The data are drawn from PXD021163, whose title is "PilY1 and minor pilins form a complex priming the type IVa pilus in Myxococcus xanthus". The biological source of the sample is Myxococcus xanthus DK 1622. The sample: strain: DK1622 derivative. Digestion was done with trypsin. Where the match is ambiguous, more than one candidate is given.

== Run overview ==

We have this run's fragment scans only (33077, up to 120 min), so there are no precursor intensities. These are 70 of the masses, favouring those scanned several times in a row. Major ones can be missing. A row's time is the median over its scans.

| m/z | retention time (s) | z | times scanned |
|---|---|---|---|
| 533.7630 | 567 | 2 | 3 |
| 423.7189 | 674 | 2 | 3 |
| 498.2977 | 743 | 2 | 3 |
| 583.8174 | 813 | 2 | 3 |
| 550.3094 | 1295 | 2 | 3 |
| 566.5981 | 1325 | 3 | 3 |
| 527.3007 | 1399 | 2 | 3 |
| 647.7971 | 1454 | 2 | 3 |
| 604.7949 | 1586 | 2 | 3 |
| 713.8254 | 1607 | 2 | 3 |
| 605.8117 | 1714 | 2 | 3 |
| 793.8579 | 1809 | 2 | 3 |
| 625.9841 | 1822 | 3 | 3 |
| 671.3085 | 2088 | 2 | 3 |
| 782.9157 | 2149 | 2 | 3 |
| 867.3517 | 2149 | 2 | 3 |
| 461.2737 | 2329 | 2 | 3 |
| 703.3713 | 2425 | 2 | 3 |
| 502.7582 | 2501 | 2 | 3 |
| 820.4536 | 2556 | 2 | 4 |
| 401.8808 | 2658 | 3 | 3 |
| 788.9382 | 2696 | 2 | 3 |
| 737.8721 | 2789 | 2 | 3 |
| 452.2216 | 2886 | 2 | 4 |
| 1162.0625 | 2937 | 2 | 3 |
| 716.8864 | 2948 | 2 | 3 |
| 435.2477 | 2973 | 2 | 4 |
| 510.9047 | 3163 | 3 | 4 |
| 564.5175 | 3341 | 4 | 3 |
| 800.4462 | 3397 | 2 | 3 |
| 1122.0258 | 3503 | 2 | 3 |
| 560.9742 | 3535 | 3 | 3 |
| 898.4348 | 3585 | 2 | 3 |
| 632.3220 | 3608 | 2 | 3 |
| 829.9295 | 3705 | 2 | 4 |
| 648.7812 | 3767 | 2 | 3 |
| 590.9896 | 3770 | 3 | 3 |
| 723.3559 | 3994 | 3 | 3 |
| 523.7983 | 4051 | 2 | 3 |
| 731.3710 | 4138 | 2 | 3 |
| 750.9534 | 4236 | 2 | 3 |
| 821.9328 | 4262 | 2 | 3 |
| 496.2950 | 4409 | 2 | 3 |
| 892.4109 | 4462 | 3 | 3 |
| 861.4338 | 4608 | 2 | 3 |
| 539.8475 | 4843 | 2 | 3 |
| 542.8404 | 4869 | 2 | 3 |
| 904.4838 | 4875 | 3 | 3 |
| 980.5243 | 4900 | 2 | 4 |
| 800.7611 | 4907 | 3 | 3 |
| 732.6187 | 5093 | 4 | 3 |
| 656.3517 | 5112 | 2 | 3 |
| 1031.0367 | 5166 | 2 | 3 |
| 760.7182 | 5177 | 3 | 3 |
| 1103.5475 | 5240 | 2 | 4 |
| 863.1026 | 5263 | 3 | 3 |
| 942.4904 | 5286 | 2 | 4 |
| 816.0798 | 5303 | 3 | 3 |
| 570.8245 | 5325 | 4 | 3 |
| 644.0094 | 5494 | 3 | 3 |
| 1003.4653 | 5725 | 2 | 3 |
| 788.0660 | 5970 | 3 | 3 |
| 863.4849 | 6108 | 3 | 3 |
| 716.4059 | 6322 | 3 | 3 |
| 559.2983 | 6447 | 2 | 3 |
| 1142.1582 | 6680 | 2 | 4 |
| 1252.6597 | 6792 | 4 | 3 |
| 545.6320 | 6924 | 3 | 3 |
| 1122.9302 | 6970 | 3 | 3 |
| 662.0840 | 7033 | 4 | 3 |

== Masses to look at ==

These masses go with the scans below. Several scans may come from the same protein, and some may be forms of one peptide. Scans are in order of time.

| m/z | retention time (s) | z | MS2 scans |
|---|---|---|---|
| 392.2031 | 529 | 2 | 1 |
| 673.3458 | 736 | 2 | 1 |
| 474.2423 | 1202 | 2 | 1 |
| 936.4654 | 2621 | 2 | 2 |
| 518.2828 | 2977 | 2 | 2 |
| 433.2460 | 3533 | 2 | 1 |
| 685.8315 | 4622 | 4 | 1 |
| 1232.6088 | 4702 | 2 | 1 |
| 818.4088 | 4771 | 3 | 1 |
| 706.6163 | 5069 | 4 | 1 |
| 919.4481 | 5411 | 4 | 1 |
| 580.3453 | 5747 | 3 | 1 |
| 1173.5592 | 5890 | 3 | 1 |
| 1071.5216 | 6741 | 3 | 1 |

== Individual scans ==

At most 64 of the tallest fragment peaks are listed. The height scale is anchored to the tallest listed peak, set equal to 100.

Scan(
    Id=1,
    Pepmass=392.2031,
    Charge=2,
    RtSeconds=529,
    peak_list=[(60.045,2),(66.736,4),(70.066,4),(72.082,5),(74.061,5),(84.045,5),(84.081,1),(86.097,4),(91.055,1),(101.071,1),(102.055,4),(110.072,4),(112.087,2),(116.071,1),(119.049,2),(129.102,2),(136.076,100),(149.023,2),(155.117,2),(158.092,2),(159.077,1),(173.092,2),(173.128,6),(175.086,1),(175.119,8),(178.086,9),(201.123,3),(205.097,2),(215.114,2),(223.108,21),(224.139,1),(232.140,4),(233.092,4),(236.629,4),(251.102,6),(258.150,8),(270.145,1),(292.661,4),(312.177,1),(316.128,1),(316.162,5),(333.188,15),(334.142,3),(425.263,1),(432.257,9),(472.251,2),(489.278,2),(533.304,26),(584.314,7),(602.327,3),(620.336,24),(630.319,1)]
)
Labelled peaks:
y1 +R 175.119
y2 +G 232.140
y3 +T 333.188
y4 +V 432.257
y5 +T 533.304
y6 +S 620.336
b2 +YS 251.102
y1-NH3 158.092
y2-NH3 215.114
y3-NH3 316.162
y5-H2O++ 258.150
y6-H2O 602.327
b2-H2O 233.092
b3-H2O 334.142
a2 223.108
TG internal 159.077
TV-CO internal 173.128
TV internal 201.123
S immonium 60.045
V immonium 72.082
T immonium 74.061
R-NH3 immonium 112.087
Y immonium 136.076
Shortlist: {"YSTVTGR": "99%"}

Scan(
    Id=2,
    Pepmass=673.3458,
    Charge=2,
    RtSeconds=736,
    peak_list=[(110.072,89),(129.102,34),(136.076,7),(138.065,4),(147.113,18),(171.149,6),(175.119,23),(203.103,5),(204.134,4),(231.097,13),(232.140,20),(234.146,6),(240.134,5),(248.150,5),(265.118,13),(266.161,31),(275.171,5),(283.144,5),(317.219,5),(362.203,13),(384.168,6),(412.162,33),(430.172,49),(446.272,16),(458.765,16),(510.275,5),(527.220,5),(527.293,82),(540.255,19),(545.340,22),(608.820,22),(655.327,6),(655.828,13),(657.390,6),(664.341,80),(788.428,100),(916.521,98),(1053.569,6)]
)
Labelled peaks:
y1 +R 175.119
y2 +G 232.140
y4 +TI 446.272
y5 +V 545.340
y7 +NE 788.428
y8 +K 916.521
y8++ 458.765
y9++ +H 527.293
y10++ +Y 608.820
b3 +EYH 430.172
b3-H2O 412.162
b4-H2O 540.255
a2 265.118
parent-H2O++ 664.341
HK internal 266.161
H immonium 110.072
Y immonium 136.076
Shortlist: {"EYHKNEVTIGR": "99%"}

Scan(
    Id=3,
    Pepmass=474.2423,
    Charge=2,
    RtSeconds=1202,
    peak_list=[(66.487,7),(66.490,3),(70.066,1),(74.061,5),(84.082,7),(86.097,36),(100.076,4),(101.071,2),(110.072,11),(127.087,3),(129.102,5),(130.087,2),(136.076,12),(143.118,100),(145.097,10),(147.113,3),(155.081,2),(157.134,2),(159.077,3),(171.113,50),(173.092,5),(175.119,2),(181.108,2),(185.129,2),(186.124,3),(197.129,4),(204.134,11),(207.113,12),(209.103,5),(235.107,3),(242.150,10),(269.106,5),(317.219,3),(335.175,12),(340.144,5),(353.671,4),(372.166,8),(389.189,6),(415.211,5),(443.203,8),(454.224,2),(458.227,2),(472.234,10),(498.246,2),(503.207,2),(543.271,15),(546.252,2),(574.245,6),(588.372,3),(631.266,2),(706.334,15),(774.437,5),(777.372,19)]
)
Labelled peaks:
y1 +K 147.113
y2 +G 204.134
y3 +M 335.175
y4 +H 472.234
y5 +A 543.271
y6 +Y 706.334
y6++ 353.671
y7 +A 777.372
y7++ 389.189
b2 +GL 171.113
b3 +A 242.150
y1-H2O 129.102
y1-NH3 130.087
y2-H2O 186.124
y4-H2O 454.224
a2 143.118
LA-CO internal 157.134
AH-CO internal 181.108
LA internal 185.129
AY-CO internal 207.113
AH internal 209.103
AY internal 235.107
HM internal 269.106
AHM internal 340.144
YAH internal 372.166
AYAH internal 443.203
YAHM internal 503.207
K-NH3 immonium 84.082
L/I immonium 86.097
H immonium 110.072
Y immonium 136.076
Shortlist: {"GLAYAHMGK": "99%"}

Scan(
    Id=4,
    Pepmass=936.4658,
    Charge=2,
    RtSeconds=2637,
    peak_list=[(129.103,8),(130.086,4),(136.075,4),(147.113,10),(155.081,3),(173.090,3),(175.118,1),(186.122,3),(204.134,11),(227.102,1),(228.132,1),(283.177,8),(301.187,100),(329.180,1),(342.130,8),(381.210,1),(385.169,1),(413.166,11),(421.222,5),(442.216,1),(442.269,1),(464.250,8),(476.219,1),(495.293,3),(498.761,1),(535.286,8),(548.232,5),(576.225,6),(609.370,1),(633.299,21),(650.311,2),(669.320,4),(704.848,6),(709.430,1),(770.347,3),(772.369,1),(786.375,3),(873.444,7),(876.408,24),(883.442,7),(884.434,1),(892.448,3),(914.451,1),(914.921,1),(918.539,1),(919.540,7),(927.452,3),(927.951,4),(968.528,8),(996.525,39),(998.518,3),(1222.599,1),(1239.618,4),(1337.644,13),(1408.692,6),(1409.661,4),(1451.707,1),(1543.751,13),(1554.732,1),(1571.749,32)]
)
Labelled peaks:
y1 +K 147.113
y2 +G 204.134
y3 +P 301.187
y4 +Y 464.250
y5 +A 535.286
y6 +D 650.311
y8 +PE 876.408
y11 +HLI 1239.618
y13 +PD 1451.707
b3 +TYR 421.222
b5 +PD 633.299
b6 +H 770.347
b7 +L 883.442
b8 +I 996.525
b8++ 498.761
b10 +PE 1222.599
b11 +D 1337.644
b11++ 669.320
b12 +A 1408.692
b12++ 704.848
b13 +Y 1571.749
b13++ 786.375
y1-H2O 129.103
y1-NH3 130.086
y2-H2O 186.122
y3-H2O 283.177
b13-NH3 1554.732
a8 968.528
a13 1543.751
parent-H2O++ 927.452
parent-NH3++ 927.951
PG internal 155.081
PE internal 227.102
PED internal 342.130
PEDA internal 413.166
PEDAY internal 576.225
Y immonium 136.075
Shortlist: {"TYRPDHLIPEDAYPGK": "99%"}

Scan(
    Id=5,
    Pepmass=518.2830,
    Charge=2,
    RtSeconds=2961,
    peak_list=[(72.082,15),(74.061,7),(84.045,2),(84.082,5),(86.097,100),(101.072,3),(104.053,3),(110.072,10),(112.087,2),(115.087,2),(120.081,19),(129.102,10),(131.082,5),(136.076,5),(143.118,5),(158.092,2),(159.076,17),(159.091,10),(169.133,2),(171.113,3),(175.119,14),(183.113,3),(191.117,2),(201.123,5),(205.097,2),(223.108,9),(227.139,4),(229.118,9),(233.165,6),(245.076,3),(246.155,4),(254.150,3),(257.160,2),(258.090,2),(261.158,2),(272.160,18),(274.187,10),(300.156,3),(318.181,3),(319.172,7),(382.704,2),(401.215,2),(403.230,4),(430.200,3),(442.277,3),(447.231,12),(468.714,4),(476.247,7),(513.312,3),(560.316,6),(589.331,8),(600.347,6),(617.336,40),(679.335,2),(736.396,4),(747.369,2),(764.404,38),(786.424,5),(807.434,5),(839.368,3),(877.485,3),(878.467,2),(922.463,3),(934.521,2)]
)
Labelled peaks:
y1 +R 175.119
y3 +GS 319.172
y4 +Q 447.231
y5 +I 560.316
y6 +G 617.336
y7 +F 764.404
y7++ 382.704
y8 +L 877.485
y9 +G 934.521
b2 +TG 159.076
b3 +L 272.160
b5 +FG 476.247
b6 +I 589.331
y1-NH3 158.092
y4-NH3 430.200
y7-NH3 747.369
b3-H2O 254.150
b4-H2O 401.215
a1 74.061
a2 131.082
GL-CO internal 143.118
GL internal 171.113
FG internal 205.097
LF-CO internal 233.165
LF internal 261.158
GLF internal 318.181
Q-NH3 immonium 84.045
L/I immonium 86.097
Q immonium 101.072
R-NH3 immonium 112.087
F immonium 120.081
Shortlist: {"TGLFGIQGSR": "99%"}

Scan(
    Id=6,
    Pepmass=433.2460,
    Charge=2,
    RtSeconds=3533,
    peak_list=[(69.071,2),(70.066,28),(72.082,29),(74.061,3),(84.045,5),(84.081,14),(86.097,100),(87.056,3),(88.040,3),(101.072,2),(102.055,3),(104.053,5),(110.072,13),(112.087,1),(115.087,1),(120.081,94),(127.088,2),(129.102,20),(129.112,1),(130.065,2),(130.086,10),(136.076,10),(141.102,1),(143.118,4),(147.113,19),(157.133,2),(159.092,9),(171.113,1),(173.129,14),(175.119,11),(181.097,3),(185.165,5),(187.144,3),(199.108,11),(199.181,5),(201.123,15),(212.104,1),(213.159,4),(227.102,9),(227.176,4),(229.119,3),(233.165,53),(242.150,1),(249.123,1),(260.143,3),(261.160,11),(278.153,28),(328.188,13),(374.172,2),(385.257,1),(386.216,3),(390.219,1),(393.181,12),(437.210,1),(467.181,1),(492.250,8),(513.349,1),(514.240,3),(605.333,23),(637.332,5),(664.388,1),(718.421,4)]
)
Labelled peaks:
y1 +K 147.113
y2 +M 278.153
y3 +D 393.181
y4 +V 492.250
y5 +I 605.333
y6 +I 718.421
b2 +FI 261.160
y1-H2O 129.102
y1-NH3 130.086
y2-H2O 260.143
a2 233.165
IV-CO internal 185.165
II-CO internal 199.181
IV internal 213.159
II internal 227.176
IVD internal 328.188
V immonium 72.082
K-NH3 immonium 84.081
L/I immonium 86.097
D immonium 88.040
M immonium 104.053
F immonium 120.081
Shortlist: {"FIIVDMK": "99%"}

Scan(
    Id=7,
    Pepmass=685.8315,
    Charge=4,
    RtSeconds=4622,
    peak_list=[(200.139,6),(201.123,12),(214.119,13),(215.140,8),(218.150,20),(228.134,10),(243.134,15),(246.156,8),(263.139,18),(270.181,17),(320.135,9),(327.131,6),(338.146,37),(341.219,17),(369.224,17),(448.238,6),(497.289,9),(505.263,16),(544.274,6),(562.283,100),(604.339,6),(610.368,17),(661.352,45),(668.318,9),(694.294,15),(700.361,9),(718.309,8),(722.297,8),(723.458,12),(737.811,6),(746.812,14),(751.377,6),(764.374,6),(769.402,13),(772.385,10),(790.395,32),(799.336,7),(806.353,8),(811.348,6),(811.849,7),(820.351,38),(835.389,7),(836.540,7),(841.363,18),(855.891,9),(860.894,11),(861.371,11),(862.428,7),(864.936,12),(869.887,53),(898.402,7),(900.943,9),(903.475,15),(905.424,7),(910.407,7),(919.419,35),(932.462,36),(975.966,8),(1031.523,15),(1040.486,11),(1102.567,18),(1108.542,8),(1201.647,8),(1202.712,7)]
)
Labelled peaks:
y2 +AK 218.150
y4 +TE 448.238
y5 +G 505.263
y6 +G 562.283
y7 +V 661.352
y8 +E 790.395
y9 +L 903.475
y18++ 900.943
b3 +EAH 338.146
b7 694.294
b8 +F 841.363
b14++ 718.309
b15++ +G 746.812
b16++ +F 820.351
b17++ +V 869.887
b18++ +V 919.419
b19++ +L 975.966
b20++ +E 1040.486
y2-H2O 200.139
y2-NH3 201.123
y6-H2O 544.274
y8-H2O 772.385
b3-H2O 320.135
b15-H2O++ 737.811
b16-H2O++ 811.348
b18-H2O++ 910.407
VGG internal 214.119
LE-CO internal 215.140
LE internal 243.134
b16-H2O++ isotope 811.849
Shortlist: {"EAHPGMAFVDGDAHGFVVLEVGGTEAK": "99%"}

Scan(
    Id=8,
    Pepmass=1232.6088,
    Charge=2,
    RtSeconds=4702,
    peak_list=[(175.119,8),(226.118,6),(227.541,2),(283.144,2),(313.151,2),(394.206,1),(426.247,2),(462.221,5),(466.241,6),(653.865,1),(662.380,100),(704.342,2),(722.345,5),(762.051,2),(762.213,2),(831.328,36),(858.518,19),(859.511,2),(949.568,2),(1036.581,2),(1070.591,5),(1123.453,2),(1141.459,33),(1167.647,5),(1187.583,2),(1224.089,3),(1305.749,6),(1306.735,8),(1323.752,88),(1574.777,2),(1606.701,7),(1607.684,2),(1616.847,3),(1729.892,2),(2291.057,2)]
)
Labelled peaks:
y1 +R 175.119
y7 858.518
y9 +PD 1070.591
y11 +PR 1323.752
y11++ 662.380
b6 722.345
b10 1141.459
b14 1606.701
y11-H2O 1305.749
y11-NH3 1306.735
y11-NH3++ 653.865
b6-H2O 704.342
b10-H2O 1123.453
a2 283.144
parent-NH3++ 1224.089
PQ internal 226.118
PQS internal 313.151
DPRP internal 466.241
Shortlist: {"YFPQSVC(+57.02)SGDPRPDSVVLWVR": "90%"}

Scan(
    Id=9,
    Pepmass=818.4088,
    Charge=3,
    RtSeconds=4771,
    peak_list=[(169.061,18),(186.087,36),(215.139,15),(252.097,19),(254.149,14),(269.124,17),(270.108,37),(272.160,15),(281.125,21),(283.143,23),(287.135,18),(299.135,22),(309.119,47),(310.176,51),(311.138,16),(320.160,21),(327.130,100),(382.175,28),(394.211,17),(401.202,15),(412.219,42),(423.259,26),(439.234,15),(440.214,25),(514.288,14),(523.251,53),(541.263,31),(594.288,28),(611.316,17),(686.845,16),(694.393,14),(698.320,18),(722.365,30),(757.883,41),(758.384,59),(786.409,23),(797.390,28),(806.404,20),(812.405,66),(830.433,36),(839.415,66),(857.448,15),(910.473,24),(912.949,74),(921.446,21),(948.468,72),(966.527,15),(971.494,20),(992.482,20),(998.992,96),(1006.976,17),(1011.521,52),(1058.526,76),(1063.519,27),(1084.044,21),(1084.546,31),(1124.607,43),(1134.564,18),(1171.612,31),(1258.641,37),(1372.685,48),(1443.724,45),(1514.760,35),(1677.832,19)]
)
Labelled peaks:
y2 +YK 310.176
y3 +L 423.259
y5 +RD 694.393
y6 +Y 857.448
y7 +N 971.494
y8 +S 1058.526
y9 +L 1171.612
y10 +S 1258.641
y11 +N 1372.685
y11++ 686.845
y12 +A 1443.724
y12++ 722.365
y13 +A 1514.760
y13++ 757.883
y14 +Y 1677.832
y14++ 839.415
y15++ +F 912.949
y16++ +A 948.468
y17++ +T 998.992
y19++ +GL 1084.044
y20++ +T 1134.564
b2 +QG 186.087
b3 +T 287.135
b2-NH3 169.061
b3-H2O 269.124
b3-NH3 270.108
b4-NH3 327.130
b5-H2O 439.234
b5-NH3 440.214
b6-NH3 541.263
b7-H2O 611.316
b8-H2O 758.384
b9-H2O 921.446
b10-H2O 992.482
b11-H2O 1063.519
b19-H2O++ 1006.976
parent-H2O+++ 812.405
LT internal 215.139
TGL-H2O internal 254.149
TGL internal 272.160
FY-CO internal 283.143
FY internal 311.138
TAF internal 320.160
AFY internal 382.175
y19++ isotope 1084.546
Shortlist: {"QGTGLTAFYAANSLSNYRDLYK": "99%"}

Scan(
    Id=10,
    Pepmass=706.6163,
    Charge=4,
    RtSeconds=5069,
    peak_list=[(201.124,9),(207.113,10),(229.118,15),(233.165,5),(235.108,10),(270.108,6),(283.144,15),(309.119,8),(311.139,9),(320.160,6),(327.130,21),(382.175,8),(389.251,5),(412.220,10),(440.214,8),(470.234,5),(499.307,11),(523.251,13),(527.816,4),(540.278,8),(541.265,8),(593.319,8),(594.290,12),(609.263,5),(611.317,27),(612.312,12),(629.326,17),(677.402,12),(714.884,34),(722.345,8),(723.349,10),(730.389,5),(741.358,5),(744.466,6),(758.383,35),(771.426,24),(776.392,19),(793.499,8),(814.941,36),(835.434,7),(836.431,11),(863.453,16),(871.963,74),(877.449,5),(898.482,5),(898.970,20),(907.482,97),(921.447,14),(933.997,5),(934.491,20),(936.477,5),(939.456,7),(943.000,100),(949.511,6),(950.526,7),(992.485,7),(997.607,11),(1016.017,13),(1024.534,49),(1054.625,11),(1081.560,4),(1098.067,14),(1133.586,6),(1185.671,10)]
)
Compared with scan 9, this peptide measures about 370.23 Da heavier. Moved by the same mass, divided by the ion's charge: that scan's y3 to 793.499 (y6 here), y11++ to 871.963 (y14++ here), y12++ to 907.482 (y15++ here), y13++ to 943.000 (y16++ here), y14++ to 1024.534 (y17++ here).
Labelled peaks:
y3 +TLR 389.251
y6 +LYK 793.499
y11++ 714.884
y12++ +L 771.426
y13++ +S 814.941
y14++ +N 871.963
y15++ +A 907.482
y16++ +A 943.000
y17++ +Y 1024.534
y18++ +F 1098.067
y19++ +A 1133.586
b7 629.326
b8 +F 776.392
b9 +Y 939.456
y14-NH3++ 863.453
y15-H2O++ 898.482
y15-NH3++ 898.970
y16-H2O++ 933.997
y16-NH3++ 934.491
y17-NH3++ 1016.017
b3-NH3 270.108
b4-NH3 327.130
b5-NH3 440.214
b6-H2O 540.278
b6-NH3 541.265
b7-H2O 611.317
b8-H2O 758.383
b9-H2O 921.447
b10-H2O 992.485
SL internal 201.124
YA-CO internal 207.113
DL internal 229.118
YA internal 235.108
FY-CO internal 283.144
FY internal 311.139
TAF internal 320.160
AFY internal 382.175
Shortlist: {"QGTGLTAFYAANSLSNYRDLYKTLR": "90%"}

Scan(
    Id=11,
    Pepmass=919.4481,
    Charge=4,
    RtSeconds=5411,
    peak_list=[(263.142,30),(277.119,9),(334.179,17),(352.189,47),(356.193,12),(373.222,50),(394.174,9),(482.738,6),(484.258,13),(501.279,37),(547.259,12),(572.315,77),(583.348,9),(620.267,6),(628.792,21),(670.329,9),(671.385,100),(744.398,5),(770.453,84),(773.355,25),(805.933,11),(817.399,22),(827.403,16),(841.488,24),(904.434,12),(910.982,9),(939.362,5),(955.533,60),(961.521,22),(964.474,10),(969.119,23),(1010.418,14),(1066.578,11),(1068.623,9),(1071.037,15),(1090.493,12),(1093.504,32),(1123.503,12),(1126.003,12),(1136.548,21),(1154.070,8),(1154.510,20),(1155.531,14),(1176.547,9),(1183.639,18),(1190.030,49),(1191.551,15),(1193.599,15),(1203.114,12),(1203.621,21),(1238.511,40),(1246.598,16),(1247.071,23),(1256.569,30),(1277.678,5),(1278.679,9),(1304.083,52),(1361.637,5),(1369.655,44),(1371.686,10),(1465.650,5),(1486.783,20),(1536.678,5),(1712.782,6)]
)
Labelled peaks:
y3 +PTR 373.222
y4 +Q 501.279
y5 +A 572.315
y6 +V 671.385
y7 +V 770.453
y8 +A 841.488
y9 +N 955.533
y10 +I 1068.623
y11 +D 1183.639
y16++ 805.933
y26+++ 904.434
b6 670.329
b7 +F 817.399
b8 +F 964.474
b8++ 482.738
b9 +E 1093.504
b9++ 547.259
b10 +Y 1256.569
b10++ 628.792
b11 +I 1369.655
b14 +PMD 1712.782
b19++ 1090.493
b20++ +A 1126.003
b21++ +G 1154.510
b22++ +A 1190.030
b24++ +ID 1304.083
b27+++ +INA 969.119
y3-NH3 356.193
y4-NH3 484.258
FE internal 277.119
Shortlist: {"RNAEQAFFEYIPMDHGASDAGAIDINAVVAQPTR": "99%"}

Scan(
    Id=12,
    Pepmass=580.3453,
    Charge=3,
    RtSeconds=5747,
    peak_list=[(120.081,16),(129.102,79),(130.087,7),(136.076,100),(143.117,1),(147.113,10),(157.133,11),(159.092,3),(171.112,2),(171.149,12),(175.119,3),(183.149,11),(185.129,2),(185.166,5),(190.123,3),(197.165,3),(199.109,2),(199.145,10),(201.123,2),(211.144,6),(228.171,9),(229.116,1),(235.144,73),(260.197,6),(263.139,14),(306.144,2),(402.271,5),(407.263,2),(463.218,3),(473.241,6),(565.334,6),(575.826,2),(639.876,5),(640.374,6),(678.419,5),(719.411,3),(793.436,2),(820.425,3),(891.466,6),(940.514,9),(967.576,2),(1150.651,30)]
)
Labelled peaks:
y1 +K 147.113
y2 +I 260.197
y4 +AA 402.271
y5 +Y 565.334
y6 +L 678.419
y8 +FD 940.514
y10 +PI 1150.651
y10++ 575.826
y11++ +K 639.876
b2 +YV 263.139
y1-H2O 129.102
y1-NH3 130.087
a2 235.144
AI-CO internal 157.133
VV-CO internal 171.149
PI-CO internal 183.149
AI internal 185.129
VV internal 199.145
DL-CO internal 201.123
PI internal 211.144
VK internal 228.171
DL internal 229.116
YAA internal 306.144
DLYA internal 463.218
PIFD internal 473.241
F immonium 120.081
Y immonium 136.076
y11++ isotope 640.374
Shortlist: {"YVVVKPIFDLYAAIK": "99%"}

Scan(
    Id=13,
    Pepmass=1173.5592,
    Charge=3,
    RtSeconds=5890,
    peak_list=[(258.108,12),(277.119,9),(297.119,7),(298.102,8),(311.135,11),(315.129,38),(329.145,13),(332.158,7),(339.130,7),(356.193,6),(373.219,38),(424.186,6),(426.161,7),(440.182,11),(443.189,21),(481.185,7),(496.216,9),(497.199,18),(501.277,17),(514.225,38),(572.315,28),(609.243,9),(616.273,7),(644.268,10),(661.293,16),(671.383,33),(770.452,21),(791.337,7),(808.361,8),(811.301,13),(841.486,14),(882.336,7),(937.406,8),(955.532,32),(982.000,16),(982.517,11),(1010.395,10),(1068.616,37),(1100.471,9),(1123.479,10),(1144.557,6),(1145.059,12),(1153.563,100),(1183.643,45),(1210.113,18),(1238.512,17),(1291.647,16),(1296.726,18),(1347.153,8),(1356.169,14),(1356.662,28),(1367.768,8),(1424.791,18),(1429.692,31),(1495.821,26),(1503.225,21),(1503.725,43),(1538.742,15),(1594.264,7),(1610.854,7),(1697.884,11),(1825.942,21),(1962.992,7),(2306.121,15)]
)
Against scan 11, the neutral mass is about 156.11 Da lighter. Recurring here: that scan's y4, y5, y6, y7, y8, y9, y10 and y11. Shifted by that mass: that scan's b6 to 514.225 (b5 here), b7 to 661.293 (b6 here), b8 to 808.361 (b7 here), b9 to 937.406 (b8 here), b10 to 1100.471 (b9 here).
Labelled peaks:
y3 +PTR 373.219
y4 +Q 501.277
y5 +A 572.315
y6 +V 671.383
y7 +V 770.452
y8 +A 841.486
y9 +N 955.532
y10 +I 1068.616
y11 +D 1183.643
y12 +I 1296.726
y13 +A 1367.768
y14 +G 1424.791
y15 +A 1495.821
y16 +D 1610.854
y17 +S 1697.884
y19 +GA 1825.942
y20 +H 1962.992
y20++ 982.000
y23 +PMD 2306.121
y23++ 1153.563
y24++ +I 1210.113
y25++ +Y 1291.647
y26++ +E 1356.169
y27++ +F 1429.692
y28++ +F 1503.225
y29++ +A 1538.742
b3 +NAE 315.129
b4 +Q 443.189
b5 +A 514.225
b6 +F 661.293
b7 +F 808.361
b8 +E 937.406
b9 +Y 1100.471
y3-NH3 356.193
y23-H2O++ 1144.557
y23-NH3++ 1145.059
y26-H2O++ 1347.153
y30-NH3++ 1594.264
b3-H2O 297.119
b3-NH3 298.102
b4-NH3 426.161
b5-H2O 496.216
b5-NH3 497.199
b6-NH3 644.268
b7-NH3 791.337
EQ internal 258.108
FE internal 277.119
AEQ-H2O internal 311.135
AEQ internal 329.145
FFE internal 424.186
FEY internal 440.182
PMDH internal 481.185
PMDHGA internal 609.243
y26++ isotope 1356.662
y28++ isotope 1503.725
Shortlist: {"NAEQAFFEYIPMDHGASDAGAIDINAVVAQPTR": "99%"}

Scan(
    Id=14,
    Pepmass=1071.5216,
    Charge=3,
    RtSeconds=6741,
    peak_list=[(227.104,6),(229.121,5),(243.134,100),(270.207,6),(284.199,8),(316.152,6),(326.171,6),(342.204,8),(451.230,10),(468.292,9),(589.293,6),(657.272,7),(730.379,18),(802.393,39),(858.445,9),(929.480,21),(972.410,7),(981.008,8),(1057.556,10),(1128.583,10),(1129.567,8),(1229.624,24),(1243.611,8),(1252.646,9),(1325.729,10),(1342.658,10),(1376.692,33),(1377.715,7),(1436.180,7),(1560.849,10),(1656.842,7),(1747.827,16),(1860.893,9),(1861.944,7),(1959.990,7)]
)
Labelled peaks:
y4 468.292
y6 +FD 730.379
y7 +Q 858.445
y8 +A 929.480
y9 +Q 1057.556
y10 +A 1128.583
y11 +T 1229.624
y12 +F 1376.692
y15 +DQQ 1747.827
y16 +L 1860.893
y17 +V 1959.990
y26++ 1436.180
b2 +LE 243.134
b3 +V 342.204
EVS internal 316.152
Shortlist: {"LEVSTSESFSSVVLDQQFTAQAQFDHALK": "90%"}

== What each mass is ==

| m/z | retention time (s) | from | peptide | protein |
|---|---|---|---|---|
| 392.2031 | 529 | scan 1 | YSTVTGR | Alkaline phosphatase (Q1DCH7) |
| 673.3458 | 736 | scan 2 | EYHKNEVTIGR | Type II/IV secretion system protein (Q1D7R3) |
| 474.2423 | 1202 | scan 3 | GLAYAHMGK | Alkaline phosphatase (Q1DCH7) |
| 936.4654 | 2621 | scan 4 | TYRPDHLIPEDAYPGK | Alkaline phosphatase (Q1DCH7) |
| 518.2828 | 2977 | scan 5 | TGLFGIQGSR | Alkaline phosphatase (Q1DCH7) |
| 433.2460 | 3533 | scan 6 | FIIVDMK | Type II/IV secretion system protein (Q1D7R3) |
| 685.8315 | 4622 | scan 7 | EAHPGMAFVDGDAHGFVVLEVGGTEAK | Alkaline phosphatase (Q1DCH7) |
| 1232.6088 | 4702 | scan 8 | YFPQSVC(+57.02)SGDPRPDSVVLWVR | Alkaline phosphatase (Q1DCH7) |
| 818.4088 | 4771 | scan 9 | QGTGLTAFYAANSLSNYRDLYK | Alkaline phosphatase (Q1DCH7) |
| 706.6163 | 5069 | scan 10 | QGTGLTAFYAANSLSNYRDLYKTLR | Alkaline phosphatase (Q1DCH7) |
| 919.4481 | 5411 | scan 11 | RNAEQAFFEYIPMDHGASDAGAIDINAVVAQPTR | Alkaline phosphatase (Q1DCH7) |
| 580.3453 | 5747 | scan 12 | YVVVKPIFDLYAAIK | Alkaline phosphatase (Q1DCH7) |
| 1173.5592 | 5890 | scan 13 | NAEQAFFEYIPMDHGASDAGAIDINAVVAQPTR | Alkaline phosphatase (Q1DCH7) |
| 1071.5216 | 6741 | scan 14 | LEVSTSESFSSVVLDQQFTAQAQFDHALK | Alkaline phosphatase (Q1DCH7) |

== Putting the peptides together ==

- Scans 1, 3, 4, 5, 7, 8, 9, 10, 11, 12, 13 and 14: 12 peptides of Alkaline phosphatase (MXAN_1389, Q1DCH7). These scans cover residues 63-83, 98-126, 151-157, 236-260, 308-341, 361-376, 486-519 and 673-699 of its 741 residues.
- Scans 2 and 6: 2 peptides of Type II/IV secretion system protein (MXAN_3107, Q1D7R3). These scans cover residues 17-27 and 54-60 of its 595 residues.